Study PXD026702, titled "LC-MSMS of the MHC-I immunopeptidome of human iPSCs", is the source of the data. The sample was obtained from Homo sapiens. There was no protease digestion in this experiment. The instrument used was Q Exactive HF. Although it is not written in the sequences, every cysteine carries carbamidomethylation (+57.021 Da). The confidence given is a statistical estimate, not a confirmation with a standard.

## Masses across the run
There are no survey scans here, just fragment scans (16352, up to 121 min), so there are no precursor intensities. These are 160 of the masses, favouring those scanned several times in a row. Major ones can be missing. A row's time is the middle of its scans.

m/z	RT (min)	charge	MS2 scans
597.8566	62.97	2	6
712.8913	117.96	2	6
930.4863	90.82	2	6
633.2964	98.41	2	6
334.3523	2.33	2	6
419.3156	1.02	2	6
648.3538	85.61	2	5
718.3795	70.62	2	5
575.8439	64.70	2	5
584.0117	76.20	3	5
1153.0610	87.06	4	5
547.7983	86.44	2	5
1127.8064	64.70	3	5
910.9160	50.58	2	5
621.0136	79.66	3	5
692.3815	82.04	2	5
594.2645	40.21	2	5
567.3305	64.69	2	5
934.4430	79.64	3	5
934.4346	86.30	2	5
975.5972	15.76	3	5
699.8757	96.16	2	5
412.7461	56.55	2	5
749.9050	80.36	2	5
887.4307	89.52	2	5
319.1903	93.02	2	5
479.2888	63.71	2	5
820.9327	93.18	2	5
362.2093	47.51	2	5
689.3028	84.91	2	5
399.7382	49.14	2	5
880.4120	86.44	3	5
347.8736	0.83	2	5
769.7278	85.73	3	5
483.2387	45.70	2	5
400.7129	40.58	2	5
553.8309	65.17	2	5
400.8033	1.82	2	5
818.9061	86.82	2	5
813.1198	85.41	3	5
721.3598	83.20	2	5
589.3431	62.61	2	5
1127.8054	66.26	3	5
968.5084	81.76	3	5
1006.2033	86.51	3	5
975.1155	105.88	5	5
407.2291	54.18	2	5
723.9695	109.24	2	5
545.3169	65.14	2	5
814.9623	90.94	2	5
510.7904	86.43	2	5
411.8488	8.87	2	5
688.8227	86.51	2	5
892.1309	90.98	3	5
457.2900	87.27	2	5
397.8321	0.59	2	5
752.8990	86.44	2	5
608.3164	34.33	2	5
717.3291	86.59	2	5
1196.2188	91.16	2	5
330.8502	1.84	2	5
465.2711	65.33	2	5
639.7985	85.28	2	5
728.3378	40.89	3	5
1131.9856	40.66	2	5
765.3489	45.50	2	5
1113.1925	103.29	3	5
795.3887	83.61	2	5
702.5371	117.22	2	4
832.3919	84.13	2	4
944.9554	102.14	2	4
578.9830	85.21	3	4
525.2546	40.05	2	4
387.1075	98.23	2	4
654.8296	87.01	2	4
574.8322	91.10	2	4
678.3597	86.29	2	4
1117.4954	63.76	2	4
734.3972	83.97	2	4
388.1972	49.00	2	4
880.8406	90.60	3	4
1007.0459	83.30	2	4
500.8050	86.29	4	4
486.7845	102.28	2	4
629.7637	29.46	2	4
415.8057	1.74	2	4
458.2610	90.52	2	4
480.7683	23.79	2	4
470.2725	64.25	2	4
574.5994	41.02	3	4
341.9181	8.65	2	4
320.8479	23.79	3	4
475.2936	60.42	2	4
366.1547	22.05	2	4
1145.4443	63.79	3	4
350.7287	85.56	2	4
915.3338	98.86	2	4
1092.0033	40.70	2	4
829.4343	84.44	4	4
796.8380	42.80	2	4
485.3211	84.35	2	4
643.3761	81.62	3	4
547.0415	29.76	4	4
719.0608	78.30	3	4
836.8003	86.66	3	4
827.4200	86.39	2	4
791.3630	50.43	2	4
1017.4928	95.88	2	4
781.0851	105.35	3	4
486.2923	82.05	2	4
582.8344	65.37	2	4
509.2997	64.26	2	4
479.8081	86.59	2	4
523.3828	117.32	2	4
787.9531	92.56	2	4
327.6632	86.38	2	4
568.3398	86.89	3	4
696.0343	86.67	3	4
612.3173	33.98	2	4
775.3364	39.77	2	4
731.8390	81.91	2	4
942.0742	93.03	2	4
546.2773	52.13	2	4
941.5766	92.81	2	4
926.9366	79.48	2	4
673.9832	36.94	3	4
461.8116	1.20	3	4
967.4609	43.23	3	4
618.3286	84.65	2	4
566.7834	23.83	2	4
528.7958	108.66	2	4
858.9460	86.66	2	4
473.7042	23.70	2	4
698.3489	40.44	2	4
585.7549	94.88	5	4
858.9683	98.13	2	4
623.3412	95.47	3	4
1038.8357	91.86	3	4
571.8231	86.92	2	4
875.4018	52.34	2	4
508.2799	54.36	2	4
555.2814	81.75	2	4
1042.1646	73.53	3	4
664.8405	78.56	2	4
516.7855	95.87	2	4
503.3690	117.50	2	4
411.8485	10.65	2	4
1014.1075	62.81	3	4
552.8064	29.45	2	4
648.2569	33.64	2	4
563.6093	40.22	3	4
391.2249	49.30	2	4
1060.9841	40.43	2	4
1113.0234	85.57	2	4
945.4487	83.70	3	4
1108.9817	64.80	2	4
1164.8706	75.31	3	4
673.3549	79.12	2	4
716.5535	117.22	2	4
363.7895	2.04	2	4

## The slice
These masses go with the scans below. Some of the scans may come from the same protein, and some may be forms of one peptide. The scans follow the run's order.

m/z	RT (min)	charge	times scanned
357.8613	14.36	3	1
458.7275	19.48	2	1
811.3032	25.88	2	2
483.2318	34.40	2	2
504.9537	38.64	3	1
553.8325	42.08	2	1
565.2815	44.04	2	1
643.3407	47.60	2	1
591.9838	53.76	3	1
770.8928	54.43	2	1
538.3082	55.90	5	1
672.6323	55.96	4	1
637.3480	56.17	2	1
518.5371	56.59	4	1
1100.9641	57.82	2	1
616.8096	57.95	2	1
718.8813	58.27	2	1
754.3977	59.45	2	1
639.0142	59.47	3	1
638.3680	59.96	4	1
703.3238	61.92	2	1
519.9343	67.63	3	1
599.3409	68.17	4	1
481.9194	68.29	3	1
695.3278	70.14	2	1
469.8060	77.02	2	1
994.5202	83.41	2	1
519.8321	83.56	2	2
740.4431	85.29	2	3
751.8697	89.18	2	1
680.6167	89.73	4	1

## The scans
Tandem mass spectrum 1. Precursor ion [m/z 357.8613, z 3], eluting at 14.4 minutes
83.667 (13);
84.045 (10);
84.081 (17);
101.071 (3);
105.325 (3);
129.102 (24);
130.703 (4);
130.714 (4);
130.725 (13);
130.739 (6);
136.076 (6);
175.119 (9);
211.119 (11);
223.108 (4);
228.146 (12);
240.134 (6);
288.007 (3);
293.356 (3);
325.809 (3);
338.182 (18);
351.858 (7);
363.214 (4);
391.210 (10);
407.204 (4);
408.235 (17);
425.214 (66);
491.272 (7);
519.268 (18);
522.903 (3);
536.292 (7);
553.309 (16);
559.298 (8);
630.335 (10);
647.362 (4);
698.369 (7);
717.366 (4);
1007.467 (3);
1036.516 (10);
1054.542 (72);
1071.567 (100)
Annotated peaks:
175.119: y1+ +R
338.182: y2+ +Y
425.214: y3+ +S
553.309: y4+ +K
228.146: b2+ +AR
391.210: b3+ +Y
519.268: b4+ +Q
647.362: b5+ +K
407.204: y3-H2O+
211.119: b2-NH3+
630.335: b5-NH3+
717.366: b6-NH3+
363.214: a3+
491.272: a4+
351.858: precursor-H2O+++
536.292: precursor++
1071.567: precursor+
84.045: immonium Q-NH3
84.081: immonium K-NH3
101.071: immonium Q
136.076: immonium Y
Ranking:
1) ARYQKSYR 99%

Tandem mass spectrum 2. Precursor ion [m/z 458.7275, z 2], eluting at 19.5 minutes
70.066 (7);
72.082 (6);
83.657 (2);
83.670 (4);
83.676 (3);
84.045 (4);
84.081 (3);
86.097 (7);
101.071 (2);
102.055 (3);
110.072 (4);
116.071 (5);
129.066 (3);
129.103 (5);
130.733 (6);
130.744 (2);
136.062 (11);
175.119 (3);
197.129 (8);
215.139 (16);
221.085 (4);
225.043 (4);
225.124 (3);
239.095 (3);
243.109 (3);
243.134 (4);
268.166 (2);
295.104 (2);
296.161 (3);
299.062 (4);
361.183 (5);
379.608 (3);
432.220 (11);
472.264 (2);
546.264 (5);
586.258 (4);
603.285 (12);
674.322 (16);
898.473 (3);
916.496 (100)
Annotated peaks:
361.183: y3+ +ARD
432.220: y4+ +A
546.264: y5+ +N
603.285: y6+ +G
674.322: y7+ +A
243.134: b2+ +EL
586.258: y6-NH3+
225.124: b2-H2O+
296.161: b3-H2O+
102.055: a1+
215.139: a2+
243.109: internal AGN
84.045: immonium E-H2O
86.097: immonium L/I
Ranking:
1) ELAGNAARD 99%

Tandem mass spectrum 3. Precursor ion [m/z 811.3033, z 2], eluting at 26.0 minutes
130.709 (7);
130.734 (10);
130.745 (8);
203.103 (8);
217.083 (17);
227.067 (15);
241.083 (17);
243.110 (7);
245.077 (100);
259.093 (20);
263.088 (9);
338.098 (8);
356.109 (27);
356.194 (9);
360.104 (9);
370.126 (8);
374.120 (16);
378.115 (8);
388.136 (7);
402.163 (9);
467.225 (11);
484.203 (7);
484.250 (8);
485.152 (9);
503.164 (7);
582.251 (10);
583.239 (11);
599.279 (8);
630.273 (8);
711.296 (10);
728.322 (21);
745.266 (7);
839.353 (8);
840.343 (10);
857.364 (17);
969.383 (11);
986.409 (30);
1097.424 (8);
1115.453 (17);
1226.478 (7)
Annotated peaks:
263.088: y2+ +ED
378.115: y3+ +D
356.194: b3+ +QIN
484.250: b4+ +Q
599.279: b5+ +D
728.322: b6+ +E
857.364: b7+ +E
986.409: b8+ +E
1115.453: b9+ +E
245.077: y2-H2O+
360.104: y3-H2O+
467.225: b4-NH3+
582.251: b5-NH3+
711.296: b6-NH3+
839.353: b7-H2O+
840.343: b7-NH3+
969.383: b8-NH3+
1226.478: b10-H2O+
241.083: internal EE-H2O
243.110: internal NQ
259.093: internal EE
356.109: internal DEE-H2O
370.126: internal EEE-H2O
374.120: internal DEE
388.136: internal EEE
503.164: internal DEEE
Ranking:
1) QINQDEEEEEDED 99%

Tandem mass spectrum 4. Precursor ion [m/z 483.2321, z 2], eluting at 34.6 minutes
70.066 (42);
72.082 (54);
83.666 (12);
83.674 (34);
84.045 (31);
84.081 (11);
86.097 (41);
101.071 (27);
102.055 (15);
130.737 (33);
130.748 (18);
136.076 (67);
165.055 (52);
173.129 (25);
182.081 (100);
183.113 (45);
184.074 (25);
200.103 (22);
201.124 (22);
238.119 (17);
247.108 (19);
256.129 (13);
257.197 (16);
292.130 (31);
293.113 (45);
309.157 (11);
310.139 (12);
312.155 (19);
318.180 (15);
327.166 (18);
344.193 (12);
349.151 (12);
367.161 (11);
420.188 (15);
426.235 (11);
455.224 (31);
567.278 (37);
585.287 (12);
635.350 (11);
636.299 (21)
Annotated peaks:
585.287: y6+
310.139: b3+ +(pyro)-QTP
636.299: b7+
312.155: y3-H2O+
567.278: y6-H2O+
292.130: b3-H2O+
293.113: b3-NH3+
84.045: a1+
238.119: internal PAS-H2O
256.129: internal PAS
327.166: internal PASA
70.066: immonium P
72.082: immonium V
101.071: immonium Q
Ranking:
1) (pyro)-QTPASAPDPV 55%
2) TVPGTEASGF 25%
Another sequence also explains some of the peaks.

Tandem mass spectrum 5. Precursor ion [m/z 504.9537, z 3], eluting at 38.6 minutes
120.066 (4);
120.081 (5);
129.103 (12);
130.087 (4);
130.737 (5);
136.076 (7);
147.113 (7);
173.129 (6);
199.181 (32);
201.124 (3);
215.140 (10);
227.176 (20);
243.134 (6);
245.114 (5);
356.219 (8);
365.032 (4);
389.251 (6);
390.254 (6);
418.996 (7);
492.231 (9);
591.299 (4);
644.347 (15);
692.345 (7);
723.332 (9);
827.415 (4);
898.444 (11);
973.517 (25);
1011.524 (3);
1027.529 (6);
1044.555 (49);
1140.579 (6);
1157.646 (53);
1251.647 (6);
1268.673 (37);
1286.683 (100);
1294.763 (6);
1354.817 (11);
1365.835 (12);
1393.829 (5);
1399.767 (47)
Annotated peaks:
147.113: y1+ +K
389.251: y3+ +NK
973.517: y9+
1044.555: y10+ +A
1157.646: y11+ +L
1286.683: y12+ +E
1399.767: y13+ +L
227.176: b2+ +IL
356.219: b3+ +E
129.103: y1-H2O+
130.087: y1-NH3+
1027.529: y10-NH3+
1268.673: y12-H2O+
199.181: a2+
215.140: internal LE-CO
243.134: internal LE
Ranking:
1) ILELAGNAARDNKK 99%
Likely interfering peptide: ILHDDEVTVTEDK (3+), giving y4+ 492.231, y5+ 591.299, y6+ 692.345, b6+ 723.332

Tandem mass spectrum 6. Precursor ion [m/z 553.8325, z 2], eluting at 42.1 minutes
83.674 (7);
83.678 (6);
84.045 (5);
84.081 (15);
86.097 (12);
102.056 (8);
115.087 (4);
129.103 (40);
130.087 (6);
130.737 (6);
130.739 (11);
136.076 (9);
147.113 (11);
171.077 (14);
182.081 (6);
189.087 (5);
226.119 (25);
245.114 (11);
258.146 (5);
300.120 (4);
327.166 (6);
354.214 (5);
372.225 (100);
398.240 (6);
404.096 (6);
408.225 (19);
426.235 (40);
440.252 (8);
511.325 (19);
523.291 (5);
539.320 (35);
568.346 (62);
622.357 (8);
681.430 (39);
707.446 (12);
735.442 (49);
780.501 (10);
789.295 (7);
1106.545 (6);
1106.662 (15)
Annotated peaks:
147.113: y1+ +K
372.225: y3+ +PQ
568.346: y5+ +PV
681.430: y6+ +L
780.501: y7+ +V
327.166: b3+ +(pyro)-QSK
426.235: b4+ +V
539.320: b5+ +L
735.442: b7+ +PV
129.103: y1-H2O+
130.087: y1-NH3+
258.146: y2-NH3+
354.214: y3-H2O+
408.225: b4-H2O+
84.045: a1+
171.077: a2+
398.240: a4+
511.325: a5+
707.446: a7+
1106.662: precursor+
226.119: internal PQ
84.081: immonium K-NH3
86.097: immonium L/I
Ranking:
1) (pyro)-QSKVLPVPQK 99%

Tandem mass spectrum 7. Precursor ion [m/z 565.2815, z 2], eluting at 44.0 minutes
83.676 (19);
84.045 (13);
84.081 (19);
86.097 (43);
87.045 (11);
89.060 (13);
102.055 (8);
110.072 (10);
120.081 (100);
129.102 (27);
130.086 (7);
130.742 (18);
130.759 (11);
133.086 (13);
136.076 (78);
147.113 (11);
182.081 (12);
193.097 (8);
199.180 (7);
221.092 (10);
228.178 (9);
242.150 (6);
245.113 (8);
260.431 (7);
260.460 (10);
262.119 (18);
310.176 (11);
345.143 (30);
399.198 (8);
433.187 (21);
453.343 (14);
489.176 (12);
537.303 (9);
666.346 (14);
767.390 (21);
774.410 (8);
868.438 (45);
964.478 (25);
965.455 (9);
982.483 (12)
Annotated peaks:
147.113: y1+ +K
310.176: y2+ +Y
537.303: y4+ +NL
666.346: y5+ +E
767.390: y6+ +T
868.438: y7+ +T
982.483: y8+ +N
262.119: b2+ +FN
129.102: y1-H2O+
130.086: y1-NH3+
964.478: y8-H2O+
84.045: immonium E-H2O
84.081: immonium K-NH3
86.097: immonium L/I
102.055: immonium E
120.081: immonium F
136.076: immonium Y
Ranking:
1) FNTTENLYK 99%

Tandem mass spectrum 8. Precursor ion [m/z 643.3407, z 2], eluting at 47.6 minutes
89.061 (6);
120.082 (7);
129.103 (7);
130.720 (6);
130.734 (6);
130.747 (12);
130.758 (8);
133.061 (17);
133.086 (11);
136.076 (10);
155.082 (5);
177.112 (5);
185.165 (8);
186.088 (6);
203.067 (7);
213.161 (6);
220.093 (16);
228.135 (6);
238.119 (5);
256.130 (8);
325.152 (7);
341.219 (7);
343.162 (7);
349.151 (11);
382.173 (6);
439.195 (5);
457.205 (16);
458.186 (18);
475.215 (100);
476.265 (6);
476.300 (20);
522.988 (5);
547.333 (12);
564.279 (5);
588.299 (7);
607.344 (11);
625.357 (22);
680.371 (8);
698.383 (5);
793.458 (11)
Annotated peaks:
133.061: y1+ +N
220.093: y2+ +S
475.215: y5+ +PGT
588.299: y6+ +L
213.161: b2+ +LV
341.219: b3+ +Q
698.383: b8+
203.067: y2-NH3+
457.205: y5-H2O+
458.186: y5-NH3+
680.371: b8-H2O+
793.458: b9-H2O+
185.165: a2+
155.082: internal PG
186.088: internal QG
228.135: internal VQ
238.119: internal PGT-H2O
256.130: internal PGT
343.162: internal PGTS
Ranking:
1) LVQGGVGSLPGTSN 90%

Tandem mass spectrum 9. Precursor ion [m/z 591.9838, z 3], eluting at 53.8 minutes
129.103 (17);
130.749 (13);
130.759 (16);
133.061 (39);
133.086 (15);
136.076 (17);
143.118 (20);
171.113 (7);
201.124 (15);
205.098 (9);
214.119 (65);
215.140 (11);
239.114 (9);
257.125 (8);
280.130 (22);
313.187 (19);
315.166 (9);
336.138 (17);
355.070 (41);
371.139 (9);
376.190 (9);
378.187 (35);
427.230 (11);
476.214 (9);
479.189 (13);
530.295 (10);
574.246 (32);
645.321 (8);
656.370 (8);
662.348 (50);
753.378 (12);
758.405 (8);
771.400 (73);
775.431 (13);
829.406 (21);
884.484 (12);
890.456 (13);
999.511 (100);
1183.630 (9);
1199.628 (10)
Annotated peaks:
133.061: y1+ +N
662.348: y6+
775.431: y7+ +I
890.456: y8+ +D
171.113: b2+ +AV
656.370: b6+
771.400: b7+ +D
884.484: b8+ +L
999.511: b9+ +D
1199.628: b11+ +IS
214.119: y2-H2O+
645.321: y6-NH3+
758.405: y7-NH3+
143.118: a2+
201.124: internal SL
315.166: internal TNV
Ranking:
1) AVERSLDLDISKTNVN 99%

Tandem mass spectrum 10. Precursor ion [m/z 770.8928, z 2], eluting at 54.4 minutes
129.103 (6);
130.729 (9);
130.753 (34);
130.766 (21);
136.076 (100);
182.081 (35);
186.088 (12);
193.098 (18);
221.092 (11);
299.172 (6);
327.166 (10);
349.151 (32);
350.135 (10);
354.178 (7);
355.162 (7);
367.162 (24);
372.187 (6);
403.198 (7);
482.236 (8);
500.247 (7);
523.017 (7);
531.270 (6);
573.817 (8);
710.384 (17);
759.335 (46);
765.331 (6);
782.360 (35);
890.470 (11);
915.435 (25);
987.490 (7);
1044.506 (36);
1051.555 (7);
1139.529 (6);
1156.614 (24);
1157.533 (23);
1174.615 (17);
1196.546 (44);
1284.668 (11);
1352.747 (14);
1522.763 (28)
Annotated peaks:
182.081: y1+ +Y
367.162: y3+ +QG
186.088: b2+ +QG
372.187: b4+ +SV
500.247: b5+ +Q
890.470: b8+ +KVY
531.270: b10++ +NG
1174.615: b11+ +L
221.092: y2-H2O+
349.151: y3-H2O+
350.135: y3-NH3+
354.178: b4-H2O+
355.162: b4-NH3+
482.236: b5-H2O+
710.384: b7-NH3+
987.490: b9-NH3+
1044.506: b10-NH3+
1156.614: b11-H2O+
1284.668: b12-H2O+
299.172: internal GLQ
136.076: immonium Y
Ranking:
1) QGSVQKVYNGLQGY 99%

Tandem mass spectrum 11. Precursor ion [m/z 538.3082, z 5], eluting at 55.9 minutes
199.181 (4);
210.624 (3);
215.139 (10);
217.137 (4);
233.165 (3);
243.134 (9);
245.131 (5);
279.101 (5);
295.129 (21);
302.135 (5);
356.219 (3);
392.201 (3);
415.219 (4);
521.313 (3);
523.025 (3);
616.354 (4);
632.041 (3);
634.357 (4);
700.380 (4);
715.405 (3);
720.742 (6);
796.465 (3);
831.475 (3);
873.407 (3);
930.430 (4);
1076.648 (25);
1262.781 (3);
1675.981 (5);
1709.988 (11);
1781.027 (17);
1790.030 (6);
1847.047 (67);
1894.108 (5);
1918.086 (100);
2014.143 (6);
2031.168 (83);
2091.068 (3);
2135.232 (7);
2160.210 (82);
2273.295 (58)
Annotated peaks:
1262.781: y10+
1675.981: y14+
1790.030: y15+ +N
1847.047: y16+ +G
616.354: y16+++
1918.086: y17+ +A
2031.168: y18+ +L
2160.210: y19+ +E
720.742: y19+++
2273.295: y20+ +L
302.135: b3+ +TAE
415.219: b4+ +I
392.201: y3-NH3+
2014.143: y18-NH3+
215.139: internal EI-CO
243.134: internal EI
356.219: internal EIL
Ranking:
1) TAEILELAGNAARDNKKTRIIPRH 90%

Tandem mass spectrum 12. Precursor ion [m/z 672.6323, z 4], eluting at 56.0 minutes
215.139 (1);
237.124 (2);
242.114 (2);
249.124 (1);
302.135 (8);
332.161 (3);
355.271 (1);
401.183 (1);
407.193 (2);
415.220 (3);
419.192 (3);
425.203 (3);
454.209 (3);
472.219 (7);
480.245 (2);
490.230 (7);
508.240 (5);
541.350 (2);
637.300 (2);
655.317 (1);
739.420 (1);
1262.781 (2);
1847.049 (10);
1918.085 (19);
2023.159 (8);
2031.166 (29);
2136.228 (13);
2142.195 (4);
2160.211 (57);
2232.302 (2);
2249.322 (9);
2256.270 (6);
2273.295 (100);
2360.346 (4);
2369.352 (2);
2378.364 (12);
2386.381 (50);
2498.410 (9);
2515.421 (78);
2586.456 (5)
The same neutral mass as scan 11, at another charge and at about the same time. The peaks in common include scan 11's b3+, b4+, y10+, y16+, y17+, y18+, y19+ and y20+.
Annotated peaks:
1262.781: y10+
1847.049: y16+
1918.085: y17+ +A
2031.166: y18+ +L
2160.211: y19+ +E
2273.295: y20+ +L
2386.381: y21+ +I
2515.421: y22+ +E
2586.456: y23+ +A
302.135: b3+ +TAE
415.220: b4+ +I
2142.195: y19-H2O+
2256.270: y20-NH3+
2369.352: y21-NH3+
2498.410: y22-NH3+
Ranking:
1) TAEILELAGNAARDNKKTRIIPRH 90%

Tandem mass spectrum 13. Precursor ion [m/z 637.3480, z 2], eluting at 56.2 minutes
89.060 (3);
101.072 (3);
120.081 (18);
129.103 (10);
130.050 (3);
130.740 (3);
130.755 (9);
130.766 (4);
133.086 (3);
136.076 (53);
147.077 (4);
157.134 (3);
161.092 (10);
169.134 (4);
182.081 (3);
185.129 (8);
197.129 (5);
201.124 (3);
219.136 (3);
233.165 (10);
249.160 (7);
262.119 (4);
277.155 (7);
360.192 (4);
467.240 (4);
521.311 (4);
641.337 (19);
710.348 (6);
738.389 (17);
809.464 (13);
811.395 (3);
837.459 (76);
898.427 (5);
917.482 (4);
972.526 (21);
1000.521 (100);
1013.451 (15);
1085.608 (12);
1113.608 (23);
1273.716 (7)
Annotated peaks:
161.092: y2+ +AA
641.337: b7+
738.389: b8+ +P
837.459: b9+ +V
1000.521: b10+ +Y
1113.608: b11+ +L
809.464: a9+
972.526: a10+
1085.608: a11+
157.134: internal LA-CO
169.134: internal PV-CO
185.129: internal LA
197.129: internal PV
249.160: internal YL-CO
277.155: internal YL
360.192: internal PVY
136.076: immonium Y
Ranking:
1) ERVGAGAPVYLAA 90%

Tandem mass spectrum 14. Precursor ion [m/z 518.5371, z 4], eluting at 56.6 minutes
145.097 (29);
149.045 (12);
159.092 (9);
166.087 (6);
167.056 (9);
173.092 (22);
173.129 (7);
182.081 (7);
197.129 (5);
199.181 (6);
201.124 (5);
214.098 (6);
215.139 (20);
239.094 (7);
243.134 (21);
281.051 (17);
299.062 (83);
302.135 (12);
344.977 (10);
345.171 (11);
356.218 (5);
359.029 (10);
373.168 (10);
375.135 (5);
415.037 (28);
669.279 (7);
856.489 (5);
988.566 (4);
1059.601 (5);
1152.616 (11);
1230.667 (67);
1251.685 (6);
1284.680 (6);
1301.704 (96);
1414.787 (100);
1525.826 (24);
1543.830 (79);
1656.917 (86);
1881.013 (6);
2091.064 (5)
Compared with scan 12, this peptide measures about 616.38 Da lighter. Recurring here: that scan's b3+. Shifted by that mass: scan 12's y16+ to 1230.667 (y11+ here), y17+ to 1301.704 (y12+ here), y18+ to 1414.787 (y13+ here), y19+ to 1543.830 (y14+ here), y20+ to 1656.917 (y15+ here).
Annotated peaks:
988.566: y8+
1059.601: y9+ +A
1230.667: y11+ +GN
1301.704: y12+ +A
1414.787: y13+ +L
1543.830: y14+ +E
1656.917: y15+ +L
173.092: b2+ +TA
302.135: b3+ +E
1284.680: y12-NH3+
1525.826: y14-H2O+
145.097: a2+
215.139: internal EI-CO
243.134: internal EI
356.218: internal EIL
Ranking:
1) TAEILELAGNAARDNKKTR 99%

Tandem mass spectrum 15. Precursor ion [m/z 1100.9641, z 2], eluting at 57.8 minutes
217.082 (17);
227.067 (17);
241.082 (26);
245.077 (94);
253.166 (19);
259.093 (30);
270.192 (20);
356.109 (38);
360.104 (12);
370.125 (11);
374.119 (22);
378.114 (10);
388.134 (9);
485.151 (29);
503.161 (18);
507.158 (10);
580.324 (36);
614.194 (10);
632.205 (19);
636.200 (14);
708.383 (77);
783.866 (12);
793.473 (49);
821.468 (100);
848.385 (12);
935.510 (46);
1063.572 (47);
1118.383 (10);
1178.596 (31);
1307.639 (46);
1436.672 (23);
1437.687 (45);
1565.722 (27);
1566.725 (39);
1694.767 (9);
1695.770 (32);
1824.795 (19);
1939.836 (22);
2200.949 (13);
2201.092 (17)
Against scan 3, the neutral mass is about 579.32 Da heavier. Shared peaks include scan 3's y3+. Moved by the same mass: that scan's b3+ to 935.510 (b7+ here), b4+ to 1063.572 (b8+ here), b5+ to 1178.596 (b9+ here), b6+ to 1307.639 (b10+ here), b7+ to 1436.672 (b11+ here).
Annotated peaks:
378.114: y3+ +DED
507.158: y4+ +E
636.200: y5+ +E
270.192: b2+ +LR
580.324: b4+ +YF
708.383: b5+ +Q
821.468: b6+ +I
935.510: b7+ +N
1063.572: b8+ +Q
1178.596: b9+ +D
1307.639: b10+ +E
1436.672: b11+ +E
1565.722: b12+ +E
1694.767: b13+ +E
245.077: y2-H2O+
360.104: y3-H2O+
253.166: b2-NH3+
793.473: a6+
241.082: internal EE-H2O
259.093: internal EE
356.109: internal DEE-H2O
370.125: internal EEE-H2O
374.119: internal DEE
388.134: internal EEE
503.161: internal DEEE
1566.725: b12+ M+1
Ranking:
1) LRYFQINQDEEEEEDED 99%

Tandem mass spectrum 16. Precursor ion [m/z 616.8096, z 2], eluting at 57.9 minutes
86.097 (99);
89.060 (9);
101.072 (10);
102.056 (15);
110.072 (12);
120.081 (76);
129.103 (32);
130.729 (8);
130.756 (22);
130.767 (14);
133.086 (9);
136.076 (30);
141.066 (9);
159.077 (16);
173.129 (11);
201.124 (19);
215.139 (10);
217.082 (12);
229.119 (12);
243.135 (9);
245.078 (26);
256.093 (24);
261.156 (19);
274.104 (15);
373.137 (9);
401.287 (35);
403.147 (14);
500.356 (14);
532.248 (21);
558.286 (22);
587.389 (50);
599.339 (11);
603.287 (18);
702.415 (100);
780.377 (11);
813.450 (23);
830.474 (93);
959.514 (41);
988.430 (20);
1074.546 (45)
Annotated peaks:
401.287: y3+ +RLL
500.356: y4+ +V
587.389: y5+ +S
702.415: y6+ +D
830.474: y7+ +Q
959.514: y8+ +E
1074.546: y9+ +D
159.077: b2+ +AS
274.104: b3+ +D
403.147: b4+ +E
988.430: b9+
813.450: y7-NH3+
141.066: b2-H2O+
256.093: b3-H2O+
217.082: internal DE-CO
245.078: internal DE
373.137: internal DEQ
86.097: immonium L/I
101.072: immonium Q
102.056: immonium E
Ranking:
1) ASDEQDSVRLL 99%

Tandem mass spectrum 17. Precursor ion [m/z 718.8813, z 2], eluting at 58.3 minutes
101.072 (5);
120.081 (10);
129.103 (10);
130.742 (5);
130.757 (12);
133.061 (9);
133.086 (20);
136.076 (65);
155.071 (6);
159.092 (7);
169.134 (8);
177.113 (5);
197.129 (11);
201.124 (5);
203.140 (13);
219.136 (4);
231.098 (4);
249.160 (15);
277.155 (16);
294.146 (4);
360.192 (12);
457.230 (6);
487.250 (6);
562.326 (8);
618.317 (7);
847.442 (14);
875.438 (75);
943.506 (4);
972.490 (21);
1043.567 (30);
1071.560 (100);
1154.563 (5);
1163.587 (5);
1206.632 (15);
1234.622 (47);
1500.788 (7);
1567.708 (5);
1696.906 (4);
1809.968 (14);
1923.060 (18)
Annotated peaks:
203.140: y2+ +LA
562.326: y5+ +PVY
875.438: b9+
972.490: b10+ +P
1071.560: b11+ +V
1234.622: b12+ +Y
847.442: a9+
1043.567: a11+
1206.632: a12+
169.134: internal PV-CO
197.129: internal PV
249.160: internal YL-CO
277.155: internal YL
360.192: internal PVY
136.076: immonium Y
Ranking:
1) YAERVGAGAPVYLA 90%

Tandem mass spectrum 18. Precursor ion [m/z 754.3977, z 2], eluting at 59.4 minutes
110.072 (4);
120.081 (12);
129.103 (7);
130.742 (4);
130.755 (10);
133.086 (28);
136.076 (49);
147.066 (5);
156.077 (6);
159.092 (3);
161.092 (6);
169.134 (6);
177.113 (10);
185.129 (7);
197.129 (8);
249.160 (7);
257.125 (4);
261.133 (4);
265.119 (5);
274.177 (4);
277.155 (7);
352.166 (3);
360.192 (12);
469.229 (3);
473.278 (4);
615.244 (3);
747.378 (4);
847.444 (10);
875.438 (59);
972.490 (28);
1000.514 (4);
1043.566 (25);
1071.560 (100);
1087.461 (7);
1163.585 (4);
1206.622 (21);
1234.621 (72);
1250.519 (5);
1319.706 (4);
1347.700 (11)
Compared with scan 17, this peptide measures about 71.03 Da heavier. Shared peaks include scan 17's b9+, b10+, b11+ and b12+. Shifted by that mass: that scan's y2+ to 274.177 (y3+ here).
Annotated peaks:
161.092: y2+ +AA
274.177: y3+ +L
747.378: b7+
875.438: b9+ +GA
972.490: b10+ +P
1071.560: b11+ +V
1234.621: b12+ +Y
1347.700: b13+ +L
847.444: a9+
1043.566: a11+
1206.622: a12+
1319.706: a13+
169.134: internal PV-CO
185.129: internal LA
197.129: internal PV
249.160: internal YL-CO
257.125: internal GAGA
277.155: internal YL
360.192: internal PVY
473.278: internal PVYL
136.076: immonium Y
Ranking:
1) YAERVGAGAPVYLAA 90%

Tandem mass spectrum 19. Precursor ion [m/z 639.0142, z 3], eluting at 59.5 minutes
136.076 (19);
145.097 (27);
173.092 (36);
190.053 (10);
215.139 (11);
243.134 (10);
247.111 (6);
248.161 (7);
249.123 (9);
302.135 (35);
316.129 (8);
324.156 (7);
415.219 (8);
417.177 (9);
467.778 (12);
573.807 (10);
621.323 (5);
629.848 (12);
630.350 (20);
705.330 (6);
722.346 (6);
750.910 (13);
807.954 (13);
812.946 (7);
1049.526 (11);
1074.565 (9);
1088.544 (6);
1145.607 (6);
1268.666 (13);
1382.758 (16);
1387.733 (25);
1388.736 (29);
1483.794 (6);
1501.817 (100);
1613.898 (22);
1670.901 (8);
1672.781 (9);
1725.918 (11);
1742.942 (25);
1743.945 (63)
Against scan 14, the neutral mass is about 156.10 Da lighter. The peaks in common include scan 14's b2+ and b3+. Shifted by that mass: scan 14's y11+ to 1074.565 (y10+ here), y12+ to 1145.607 (y11+ here), y14+ to 1387.733 (y13+ here).
Annotated peaks:
248.161: y2+ +KT
1074.565: y10+
1145.607: y11+ +A
629.848: y12++ +L
1387.733: y13+ +E
750.910: y14++ +L
1613.898: y15+ +I
1742.942: y16+ +E
173.092: b2+ +TA
302.135: b3+ +E
415.219: b4+ +I
1483.794: y14-NH3+
1725.918: y16-NH3+
145.097: a2+
1388.736: y13+ M+1
Ranking:
1) TAEILELAGNAARDNKKT 90%

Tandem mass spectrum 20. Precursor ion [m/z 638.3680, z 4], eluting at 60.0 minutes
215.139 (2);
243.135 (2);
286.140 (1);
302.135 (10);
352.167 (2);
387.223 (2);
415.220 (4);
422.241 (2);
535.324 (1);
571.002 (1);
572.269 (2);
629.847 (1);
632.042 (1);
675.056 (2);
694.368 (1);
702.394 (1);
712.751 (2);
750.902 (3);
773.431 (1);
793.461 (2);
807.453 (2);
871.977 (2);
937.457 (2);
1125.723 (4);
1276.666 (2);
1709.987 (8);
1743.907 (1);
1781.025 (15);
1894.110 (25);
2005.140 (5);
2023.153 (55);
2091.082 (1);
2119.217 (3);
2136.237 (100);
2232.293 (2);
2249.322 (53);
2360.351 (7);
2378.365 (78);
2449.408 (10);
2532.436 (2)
Relative to scan 12, this peptide measures about 137.06 Da lighter. Shared peaks include that scan's b3+ and b4+. Shifted by that mass: scan 12's y10+ to 1125.723 (y9+ here), y16+ to 1709.987 (y15+ here), y17+ to 1781.025 (y16+ here), y18+ to 1894.110 (y17+ here), y19+ to 2023.153 (y18+ here).
Annotated peaks:
1125.723: y9+
1709.987: y15+
1781.025: y16+ +A
1894.110: y17+ +L
632.042: y17+++
2023.153: y18+ +E
675.056: y18+++
2136.237: y19+ +L
712.751: y19+++
2249.322: y20+ +I
2378.365: y21+ +E
793.461: y21+++
2449.408: y22+ +A
302.135: b3+ +TAE
415.220: b4+ +I
2005.140: y18-H2O+
2119.217: y19-NH3+
2232.293: y20-NH3+
2360.351: y21-H2O+
387.223: a4+
215.139: internal EI-CO
243.135: internal EI
Ranking:
1) TAEILELAGNAARDNKKTRIIPR 90%

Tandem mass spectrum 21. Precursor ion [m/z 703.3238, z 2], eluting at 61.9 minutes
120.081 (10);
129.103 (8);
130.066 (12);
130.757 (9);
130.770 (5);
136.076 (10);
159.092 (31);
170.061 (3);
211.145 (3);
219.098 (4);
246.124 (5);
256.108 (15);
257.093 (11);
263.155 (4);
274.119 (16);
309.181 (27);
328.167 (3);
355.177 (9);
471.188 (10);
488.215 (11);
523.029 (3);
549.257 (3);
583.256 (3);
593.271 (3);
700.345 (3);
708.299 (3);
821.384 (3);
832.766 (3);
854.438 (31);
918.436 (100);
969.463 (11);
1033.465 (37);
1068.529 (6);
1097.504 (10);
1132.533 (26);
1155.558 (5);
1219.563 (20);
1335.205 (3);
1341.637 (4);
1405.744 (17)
Annotated peaks:
219.098: y2+ +AE
593.271: y5+ +RAM(ox)
708.299: y6+ +D
821.384: y7+ +L
918.436: y8+ +P
1033.465: y9+ +D
1132.533: y10+ +V
1219.563: y11+ +S
274.119: b2+ +WS
488.215: b4+ +VD
854.438: y8-CH4SO+
969.463: y9-CH4SO+
1068.529: y10-CH4SO+
256.108: b2-H2O+
355.177: b3-H2O+
246.124: a2+
211.145: internal PL
700.345: internal PLDRAM(ox)
159.092: immonium W
Ranking:
1) WSVDPLDRAM(ox)AE 99%

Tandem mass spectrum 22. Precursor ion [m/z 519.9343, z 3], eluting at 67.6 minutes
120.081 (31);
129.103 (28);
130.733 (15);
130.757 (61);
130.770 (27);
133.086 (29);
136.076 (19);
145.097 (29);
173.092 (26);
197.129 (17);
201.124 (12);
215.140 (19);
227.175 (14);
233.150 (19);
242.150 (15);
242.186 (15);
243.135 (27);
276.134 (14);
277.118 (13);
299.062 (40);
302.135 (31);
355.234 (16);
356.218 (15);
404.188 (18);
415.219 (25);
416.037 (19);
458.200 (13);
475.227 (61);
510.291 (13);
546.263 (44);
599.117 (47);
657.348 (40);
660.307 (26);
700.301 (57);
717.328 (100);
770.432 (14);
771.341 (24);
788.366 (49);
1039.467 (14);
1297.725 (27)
Against scan 19, this peptide measures about 357.24 Da lighter. The peaks in common include scan 19's b2+, b3+ and b4+. Shifted by that mass: scan 19's y10+ to 717.328 (y7+ here), y11+ to 788.366 (y8+ here).
Annotated peaks:
404.188: y3+ +RDN
475.227: y4+ +A
546.263: y5+ +A
660.307: y6+ +N
717.328: y7+ +G
788.366: y8+ +A
173.092: b2+ +TA
302.135: b3+ +E
415.219: b4+ +I
657.348: b6+ +LE
770.432: b7+ +L
458.200: y4-NH3+
700.301: y7-NH3+
771.341: y8-NH3+
510.291: b5-H2O+
145.097: a2+
215.140: internal EI-CO
227.175: internal IL
242.150: internal LAG
243.135: internal EI
356.218: internal EIL
Ranking:
1) TAEILELAGNAARDN 99%

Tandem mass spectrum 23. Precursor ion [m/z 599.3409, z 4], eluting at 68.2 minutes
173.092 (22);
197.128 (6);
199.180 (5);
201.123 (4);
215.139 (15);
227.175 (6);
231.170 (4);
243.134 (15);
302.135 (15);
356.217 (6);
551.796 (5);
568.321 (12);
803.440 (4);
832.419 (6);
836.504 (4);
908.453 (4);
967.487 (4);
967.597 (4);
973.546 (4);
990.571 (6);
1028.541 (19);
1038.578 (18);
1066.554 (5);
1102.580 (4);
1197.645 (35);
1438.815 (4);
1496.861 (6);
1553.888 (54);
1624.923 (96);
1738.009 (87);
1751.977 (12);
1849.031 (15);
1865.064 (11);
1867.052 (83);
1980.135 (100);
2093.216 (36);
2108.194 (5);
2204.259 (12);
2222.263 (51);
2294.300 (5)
Compared with scan 20, this peptide measures about 156.11 Da lighter. The peaks in common include scan 20's b3+. Moved by the same mass: that scan's y15+ to 1553.888 (y14+ here), y16+ to 1624.923 (y15+ here), y17+ to 1738.009 (y16+ here), y18+ to 1867.052 (y17+ here), y19+ to 1980.135 (y18+ here).
Annotated peaks:
1496.861: y13+
1553.888: y14+ +G
1624.923: y15+ +A
1738.009: y16+ +L
1867.052: y17+ +E
1980.135: y18+ +L
990.571: y18++
2093.216: y19+ +I
2222.263: y20+ +E
173.092: b2+ +TA
302.135: b3+ +E
1849.031: y17-H2O+
2204.259: y20-H2O+
199.180: internal IL-CO
215.139: internal EI-CO
227.175: internal IL
243.134: internal EI
356.217: internal EIL
Ranking:
1) TAEILELAGNAARDNKKTRIIP 90%

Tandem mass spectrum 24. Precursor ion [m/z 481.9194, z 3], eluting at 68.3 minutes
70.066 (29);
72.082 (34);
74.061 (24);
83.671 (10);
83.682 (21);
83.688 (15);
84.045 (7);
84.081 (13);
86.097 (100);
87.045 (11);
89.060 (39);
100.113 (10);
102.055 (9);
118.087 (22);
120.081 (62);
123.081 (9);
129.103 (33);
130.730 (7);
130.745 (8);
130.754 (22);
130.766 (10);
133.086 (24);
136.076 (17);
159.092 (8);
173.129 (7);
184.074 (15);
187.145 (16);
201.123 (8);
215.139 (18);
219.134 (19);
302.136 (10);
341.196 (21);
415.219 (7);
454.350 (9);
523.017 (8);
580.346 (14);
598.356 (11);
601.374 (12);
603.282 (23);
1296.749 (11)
Against scan 22, the neutral mass is about 114.04 Da lighter. The peaks in common include scan 22's b3+ and b4+. Moved by the same mass: that scan's y7+ to 603.282 (y6+ here).
Annotated peaks:
603.282: y6+
302.136: b3+ +TAE
415.219: b4+ +I
74.061: a1+
84.045: immonium E-H2O
86.097: immonium L/I
102.055: immonium E
Ranking:
1) TAEILELAGNAARD 60%

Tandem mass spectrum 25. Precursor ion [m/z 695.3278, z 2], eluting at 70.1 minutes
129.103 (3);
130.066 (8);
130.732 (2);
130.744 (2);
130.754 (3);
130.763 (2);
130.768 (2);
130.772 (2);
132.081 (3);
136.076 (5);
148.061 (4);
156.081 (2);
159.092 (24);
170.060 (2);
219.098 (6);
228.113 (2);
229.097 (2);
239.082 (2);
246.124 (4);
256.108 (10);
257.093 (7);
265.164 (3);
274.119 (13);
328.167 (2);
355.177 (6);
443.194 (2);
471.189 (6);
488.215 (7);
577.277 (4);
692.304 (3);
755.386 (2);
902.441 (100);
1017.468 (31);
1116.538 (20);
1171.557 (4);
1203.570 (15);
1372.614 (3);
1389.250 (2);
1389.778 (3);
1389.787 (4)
Relative to scan 21, this peptide measures about 15.99 Da lighter. The peaks in common include scan 21's b2+, b4+ and y2+. Shifted by that mass: that scan's y5+ to 577.277, y6+ to 692.304, y8+ to 902.441, y9+ to 1017.468, y10+ to 1116.538.
Annotated peaks:
148.061: y1+ +E
219.098: y2+ +A
577.277: y5+ +RAM
692.304: y6+ +D
902.441: y8+ +PL
1017.468: y9+ +D
1116.538: y10+ +V
1203.570: y11+ +S
274.119: b2+ +WS
488.215: b4+ +VD
1171.557: b10+
256.108: b2-H2O+
355.177: b3-H2O+
246.124: a2+
159.092: immonium W
Ranking:
1) WSVDPLDRAMAE 99%

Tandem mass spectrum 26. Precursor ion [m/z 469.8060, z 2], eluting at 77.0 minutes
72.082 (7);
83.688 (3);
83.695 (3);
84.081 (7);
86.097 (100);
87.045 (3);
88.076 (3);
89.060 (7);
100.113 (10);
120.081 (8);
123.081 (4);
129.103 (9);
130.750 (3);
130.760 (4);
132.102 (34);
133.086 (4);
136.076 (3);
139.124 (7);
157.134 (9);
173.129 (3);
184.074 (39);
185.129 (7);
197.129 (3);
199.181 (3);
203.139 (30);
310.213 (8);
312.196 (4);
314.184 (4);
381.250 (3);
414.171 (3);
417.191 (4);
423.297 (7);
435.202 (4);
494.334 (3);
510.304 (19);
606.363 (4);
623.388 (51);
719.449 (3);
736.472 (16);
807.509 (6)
Annotated peaks:
132.102: y1+ +L
203.139: y2+ +A
314.184: b3+ +KNA
510.304: b5+ +PV
623.388: b6+ +L
312.196: b6++
736.472: b7+ +L
807.509: b8+ +A
185.129: y2-H2O+
606.363: b6-NH3+
719.449: b7-NH3+
197.129: internal PV
310.213: internal PVL
381.250: internal APVL
423.297: internal PVLL
494.334: internal PVLLA
72.082: immonium V
84.081: immonium K-NH3
86.097: immonium L/I
Ranking:
1) KNAPVLLAL 99%

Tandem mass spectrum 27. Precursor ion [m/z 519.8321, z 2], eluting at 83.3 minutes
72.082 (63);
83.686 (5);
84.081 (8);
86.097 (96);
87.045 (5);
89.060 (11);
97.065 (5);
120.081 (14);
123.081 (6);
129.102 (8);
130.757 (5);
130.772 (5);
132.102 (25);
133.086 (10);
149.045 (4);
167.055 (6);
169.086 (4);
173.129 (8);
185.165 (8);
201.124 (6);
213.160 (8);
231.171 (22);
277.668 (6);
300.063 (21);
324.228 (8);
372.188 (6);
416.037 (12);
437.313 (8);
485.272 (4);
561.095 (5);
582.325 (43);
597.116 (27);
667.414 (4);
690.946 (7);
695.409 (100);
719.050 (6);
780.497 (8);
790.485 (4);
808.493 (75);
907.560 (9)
Annotated peaks:
132.102: y1+ +L
231.171: y2+ +V
372.188: b3+ +KDQ
582.325: b5+ +PI
695.409: b6+ +I
808.493: b7+ +L
907.560: b8+ +V
213.160: y2-H2O+
790.485: b7-H2O+
667.414: a6+
780.497: a7+
324.228: internal PII
437.313: internal PIIL
72.082: immonium V
84.081: immonium K-NH3
86.097: immonium L/I
Ranking:
1) KDQPIILVL 99%

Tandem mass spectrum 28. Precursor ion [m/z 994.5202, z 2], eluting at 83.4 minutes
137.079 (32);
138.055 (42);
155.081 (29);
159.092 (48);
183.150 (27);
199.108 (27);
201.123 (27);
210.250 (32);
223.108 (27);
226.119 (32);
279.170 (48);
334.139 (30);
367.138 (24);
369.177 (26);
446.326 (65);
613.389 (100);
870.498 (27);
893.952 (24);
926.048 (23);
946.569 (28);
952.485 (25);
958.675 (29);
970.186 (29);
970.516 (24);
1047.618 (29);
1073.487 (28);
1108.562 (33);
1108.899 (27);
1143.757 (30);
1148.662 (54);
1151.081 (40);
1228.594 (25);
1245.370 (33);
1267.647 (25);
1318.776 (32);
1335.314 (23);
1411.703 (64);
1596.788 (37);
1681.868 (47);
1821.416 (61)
Annotated peaks:
279.170: y2+ +LF
946.569: y10+
1047.618: y11+ +T
1148.662: y12+ +T
1318.776: y14+ +GL
1411.703: b15+
1596.788: b18+ +GAG
334.139: b3-H2O+
223.108: a2+
Ranking:
1) YSTSGSSGLTTGKIAGAGLLF 90%

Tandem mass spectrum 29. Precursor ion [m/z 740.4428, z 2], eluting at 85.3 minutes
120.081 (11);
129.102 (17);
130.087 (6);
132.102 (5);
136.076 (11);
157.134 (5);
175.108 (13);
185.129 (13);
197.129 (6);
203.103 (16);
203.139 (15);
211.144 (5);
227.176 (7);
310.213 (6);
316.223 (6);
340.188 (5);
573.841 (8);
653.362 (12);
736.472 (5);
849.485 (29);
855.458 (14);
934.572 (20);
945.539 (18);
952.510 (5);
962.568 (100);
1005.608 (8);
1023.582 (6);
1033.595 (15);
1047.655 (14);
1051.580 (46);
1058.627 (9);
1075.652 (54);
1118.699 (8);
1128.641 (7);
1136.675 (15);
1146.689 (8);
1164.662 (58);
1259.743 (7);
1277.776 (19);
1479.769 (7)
Relative to scan 26, this peptide measures about 541.27 Da heavier. Recurring here: scan 26's y1+ and y2+. Shifted by that mass: scan 26's b3+ to 855.458 (b8+ here), b5+ to 1051.580 (b10+ here), b6+ to 1164.662 (b11+ here).
Annotated peaks:
132.102: y1+ +L
203.139: y2+ +A
316.223: y3+ +L
1277.776: y12+
203.103: b2+ +TT
855.458: b8+
952.510: b9+ +P
1051.580: b10+ +V
1164.662: b11+ +L
185.129: y2-H2O+
1259.743: b12-H2O+
175.108: a2+
1023.582: a10+
1136.675: a11+
310.213: internal PVL
340.188: internal PLE
653.362: internal PLEKNA
Ranking:
1) TTPLEKNAPVLLAL 99%

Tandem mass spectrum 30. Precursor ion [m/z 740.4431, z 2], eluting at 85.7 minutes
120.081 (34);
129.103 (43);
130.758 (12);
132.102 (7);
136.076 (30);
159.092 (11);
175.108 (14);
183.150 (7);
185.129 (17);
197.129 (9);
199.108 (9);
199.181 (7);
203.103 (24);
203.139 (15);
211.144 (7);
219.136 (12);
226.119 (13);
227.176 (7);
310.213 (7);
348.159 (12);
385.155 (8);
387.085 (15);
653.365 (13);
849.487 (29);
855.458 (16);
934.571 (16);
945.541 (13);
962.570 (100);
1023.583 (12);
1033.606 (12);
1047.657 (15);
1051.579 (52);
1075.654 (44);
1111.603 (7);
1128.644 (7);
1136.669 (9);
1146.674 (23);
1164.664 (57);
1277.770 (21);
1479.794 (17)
Same precursor as scan 29 and at about the same time. Recurring here: scan 29's b2+, b8+, b10+, b11+, y1+ and y2+.
Annotated peaks:
132.102: y1+ +L
203.139: y2+ +A
203.103: b2+ +TT
855.458: b8+
1051.579: b10+ +PV
1164.664: b11+ +L
185.129: y2-H2O+
175.108: a2+
1023.583: a10+
1136.669: a11+
310.213: internal PVL
653.365: internal PLEKNA
Ranking:
1) TTPLEKNAPVLLAL 90%

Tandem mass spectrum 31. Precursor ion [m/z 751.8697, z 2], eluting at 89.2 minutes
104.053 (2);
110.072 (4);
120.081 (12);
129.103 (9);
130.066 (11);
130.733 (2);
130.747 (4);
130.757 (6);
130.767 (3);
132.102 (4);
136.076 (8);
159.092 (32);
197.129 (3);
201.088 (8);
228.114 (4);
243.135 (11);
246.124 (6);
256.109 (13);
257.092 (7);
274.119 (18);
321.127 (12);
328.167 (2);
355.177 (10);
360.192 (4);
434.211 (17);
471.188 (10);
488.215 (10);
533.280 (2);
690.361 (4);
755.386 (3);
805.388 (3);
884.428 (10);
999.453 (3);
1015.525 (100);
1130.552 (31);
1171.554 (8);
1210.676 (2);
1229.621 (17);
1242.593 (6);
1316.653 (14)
Against scan 25, this peptide measures about 113.08 Da heavier. Recurring here: scan 25's b2+, b4+ and b10+. Shifted by that mass: scan 25's y5+ to 690.361 (y6+ here), y6+ to 805.388 (y7+ here), y8+ to 1015.525 (y9+ here), y9+ to 1130.552 (y10+ here), y10+ to 1229.621 (y11+ here).
Annotated peaks:
132.102: y1+ +L
690.361: y6+
805.388: y7+ +D
1015.525: y9+ +PL
1130.552: y10+ +D
1229.621: y11+ +V
1316.653: y12+ +S
274.119: b2+ +WS
488.215: b4+ +VD
1171.554: b10+
1242.593: b11+ +A
243.135: y2-H2O+
256.109: b2-H2O+
355.177: b3-H2O+
246.124: a2+
201.088: internal AE
104.053: immonium M
159.092: immonium W
Ranking:
1) WSVDPLDRAMAEL 99%

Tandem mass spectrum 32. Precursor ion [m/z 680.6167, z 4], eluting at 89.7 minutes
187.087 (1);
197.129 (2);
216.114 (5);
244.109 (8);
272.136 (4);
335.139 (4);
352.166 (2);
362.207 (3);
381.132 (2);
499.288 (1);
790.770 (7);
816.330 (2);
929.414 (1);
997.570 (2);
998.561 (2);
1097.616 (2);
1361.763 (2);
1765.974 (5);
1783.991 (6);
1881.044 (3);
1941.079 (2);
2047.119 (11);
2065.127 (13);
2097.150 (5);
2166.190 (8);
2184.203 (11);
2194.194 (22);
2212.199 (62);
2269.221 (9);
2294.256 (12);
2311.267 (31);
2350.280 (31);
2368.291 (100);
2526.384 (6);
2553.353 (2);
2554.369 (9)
Annotated peaks:
352.166: y2+ +WF
272.136: b2+ +RD
1783.991: b15+
1881.044: b16+ +P
2065.127: b18+ +PS
2212.199: b19+ +F
2311.267: b20+ +V
2368.291: b21+ +G
2554.369: b22+ +W
1765.974: b15-H2O+
2047.119: b18-H2O+
2194.194: b19-H2O+
2294.256: b20-NH3+
2350.280: b21-H2O+
2184.203: a19+
2526.384: a22+
216.114: internal GW-CO
244.109: internal GW
Ranking:
1) RDRRTPITVVKQGFEPPSFVGWF 90%

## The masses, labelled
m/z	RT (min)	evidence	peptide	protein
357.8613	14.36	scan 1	ARYQKSYR	RPS16
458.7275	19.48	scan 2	ELAGNAARD	H2AJ (or a close relative)
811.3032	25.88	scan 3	QINQDEEEEEDED	RPL22
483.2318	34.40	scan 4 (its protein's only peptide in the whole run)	(pyro)-QTPASAPDPV (uncertain)	FNDC3B, if the peptide is right (rests on one peptide)
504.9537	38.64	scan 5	ILELAGNAARDNKK	H2AJ (or a close relative)
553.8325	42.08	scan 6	(pyro)-QSKVLPVPQK	CSN2 of Bos taurus, a contaminant
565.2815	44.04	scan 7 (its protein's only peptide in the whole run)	FNTTENLYK	WASHC1 (or a close relative) (rests on one peptide)
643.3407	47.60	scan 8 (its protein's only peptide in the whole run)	LVQGGVGSLPGTSN	TMPO (rests on one peptide)
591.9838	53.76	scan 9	AVERSLDLDISKTNVN	ACAA2
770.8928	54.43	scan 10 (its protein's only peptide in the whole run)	QGSVQKVYNGLQGY	DNAJB11 (rests on one peptide)
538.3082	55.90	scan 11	TAEILELAGNAARDNKKTRIIPRH	H2AJ (or a close relative)
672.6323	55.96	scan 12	TAEILELAGNAARDNKKTRIIPRH	H2AJ (or a close relative)
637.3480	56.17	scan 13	ERVGAGAPVYLAA	H2AJ (or a close relative)
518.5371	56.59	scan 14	TAEILELAGNAARDNKKTR	H2AJ (or a close relative)
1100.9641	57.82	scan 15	LRYFQINQDEEEEEDED	RPL22
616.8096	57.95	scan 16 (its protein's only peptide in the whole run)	ASDEQDSVRLL	PPP2R1B (or a close relative) (rests on one peptide)
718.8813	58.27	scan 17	YAERVGAGAPVYLA	H2AJ (or a close relative)
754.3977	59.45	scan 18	YAERVGAGAPVYLAA	H2AJ (or a close relative)
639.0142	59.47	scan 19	TAEILELAGNAARDNKKT	H2AJ (or a close relative)
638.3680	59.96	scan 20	TAEILELAGNAARDNKKTRIIPR	H2AJ (or a close relative)
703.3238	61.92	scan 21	WSVDPLDRAM(ox)AE	GSN
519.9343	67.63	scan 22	TAEILELAGNAARDN	H2AJ (or a close relative)
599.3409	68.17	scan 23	TAEILELAGNAARDNKKTRIIP	H2AJ (or a close relative)
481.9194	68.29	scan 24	TAEILELAGNAARD (uncertain)	H2AJ (or a close relative), if the peptide is right
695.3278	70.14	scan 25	WSVDPLDRAMAE	GSN
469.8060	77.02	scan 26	KNAPVLLAL	GPI
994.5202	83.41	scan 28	YSTSGSSGLTTGKIAGAGLLF	IMMT
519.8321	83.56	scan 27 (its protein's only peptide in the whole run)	KDQPIILVL	MDH1 (rests on one peptide)
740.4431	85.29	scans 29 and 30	TTPLEKNAPVLLAL	GPI
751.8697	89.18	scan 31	WSVDPLDRAMAEL	GSN
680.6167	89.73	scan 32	RDRRTPITVVKQGFEPPSFVGWF	GSN

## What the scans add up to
- Scans 2, 5, 11, 12, 13, 14, 17, 18, 19, 20, 22 and 23: 11 peptides of Histone H2A.J (H2AJ, Q9BTM1). These scans cover residues 40-54 and 60-83 of its 129 residues. Each could also come from a close relative. Scan 24 may belong here too.
- Scans 3 and 15: 2 peptides of Large ribosomal subunit protein eL22 (RPL22, P35268). These scans cover residues 112-128 of its 128 residues.
- Scans 21, 25, 31 and 32: 3 peptides of Gelsolin (GSN, P06396). These scans cover residues 738-760 and 768-780 of its 782 residues.
- Scans 26, 29 and 30: 2 peptides of Glucose-6-phosphate isomerase (GPI, P06744). These scans cover residues 309-322 of its 558 residues.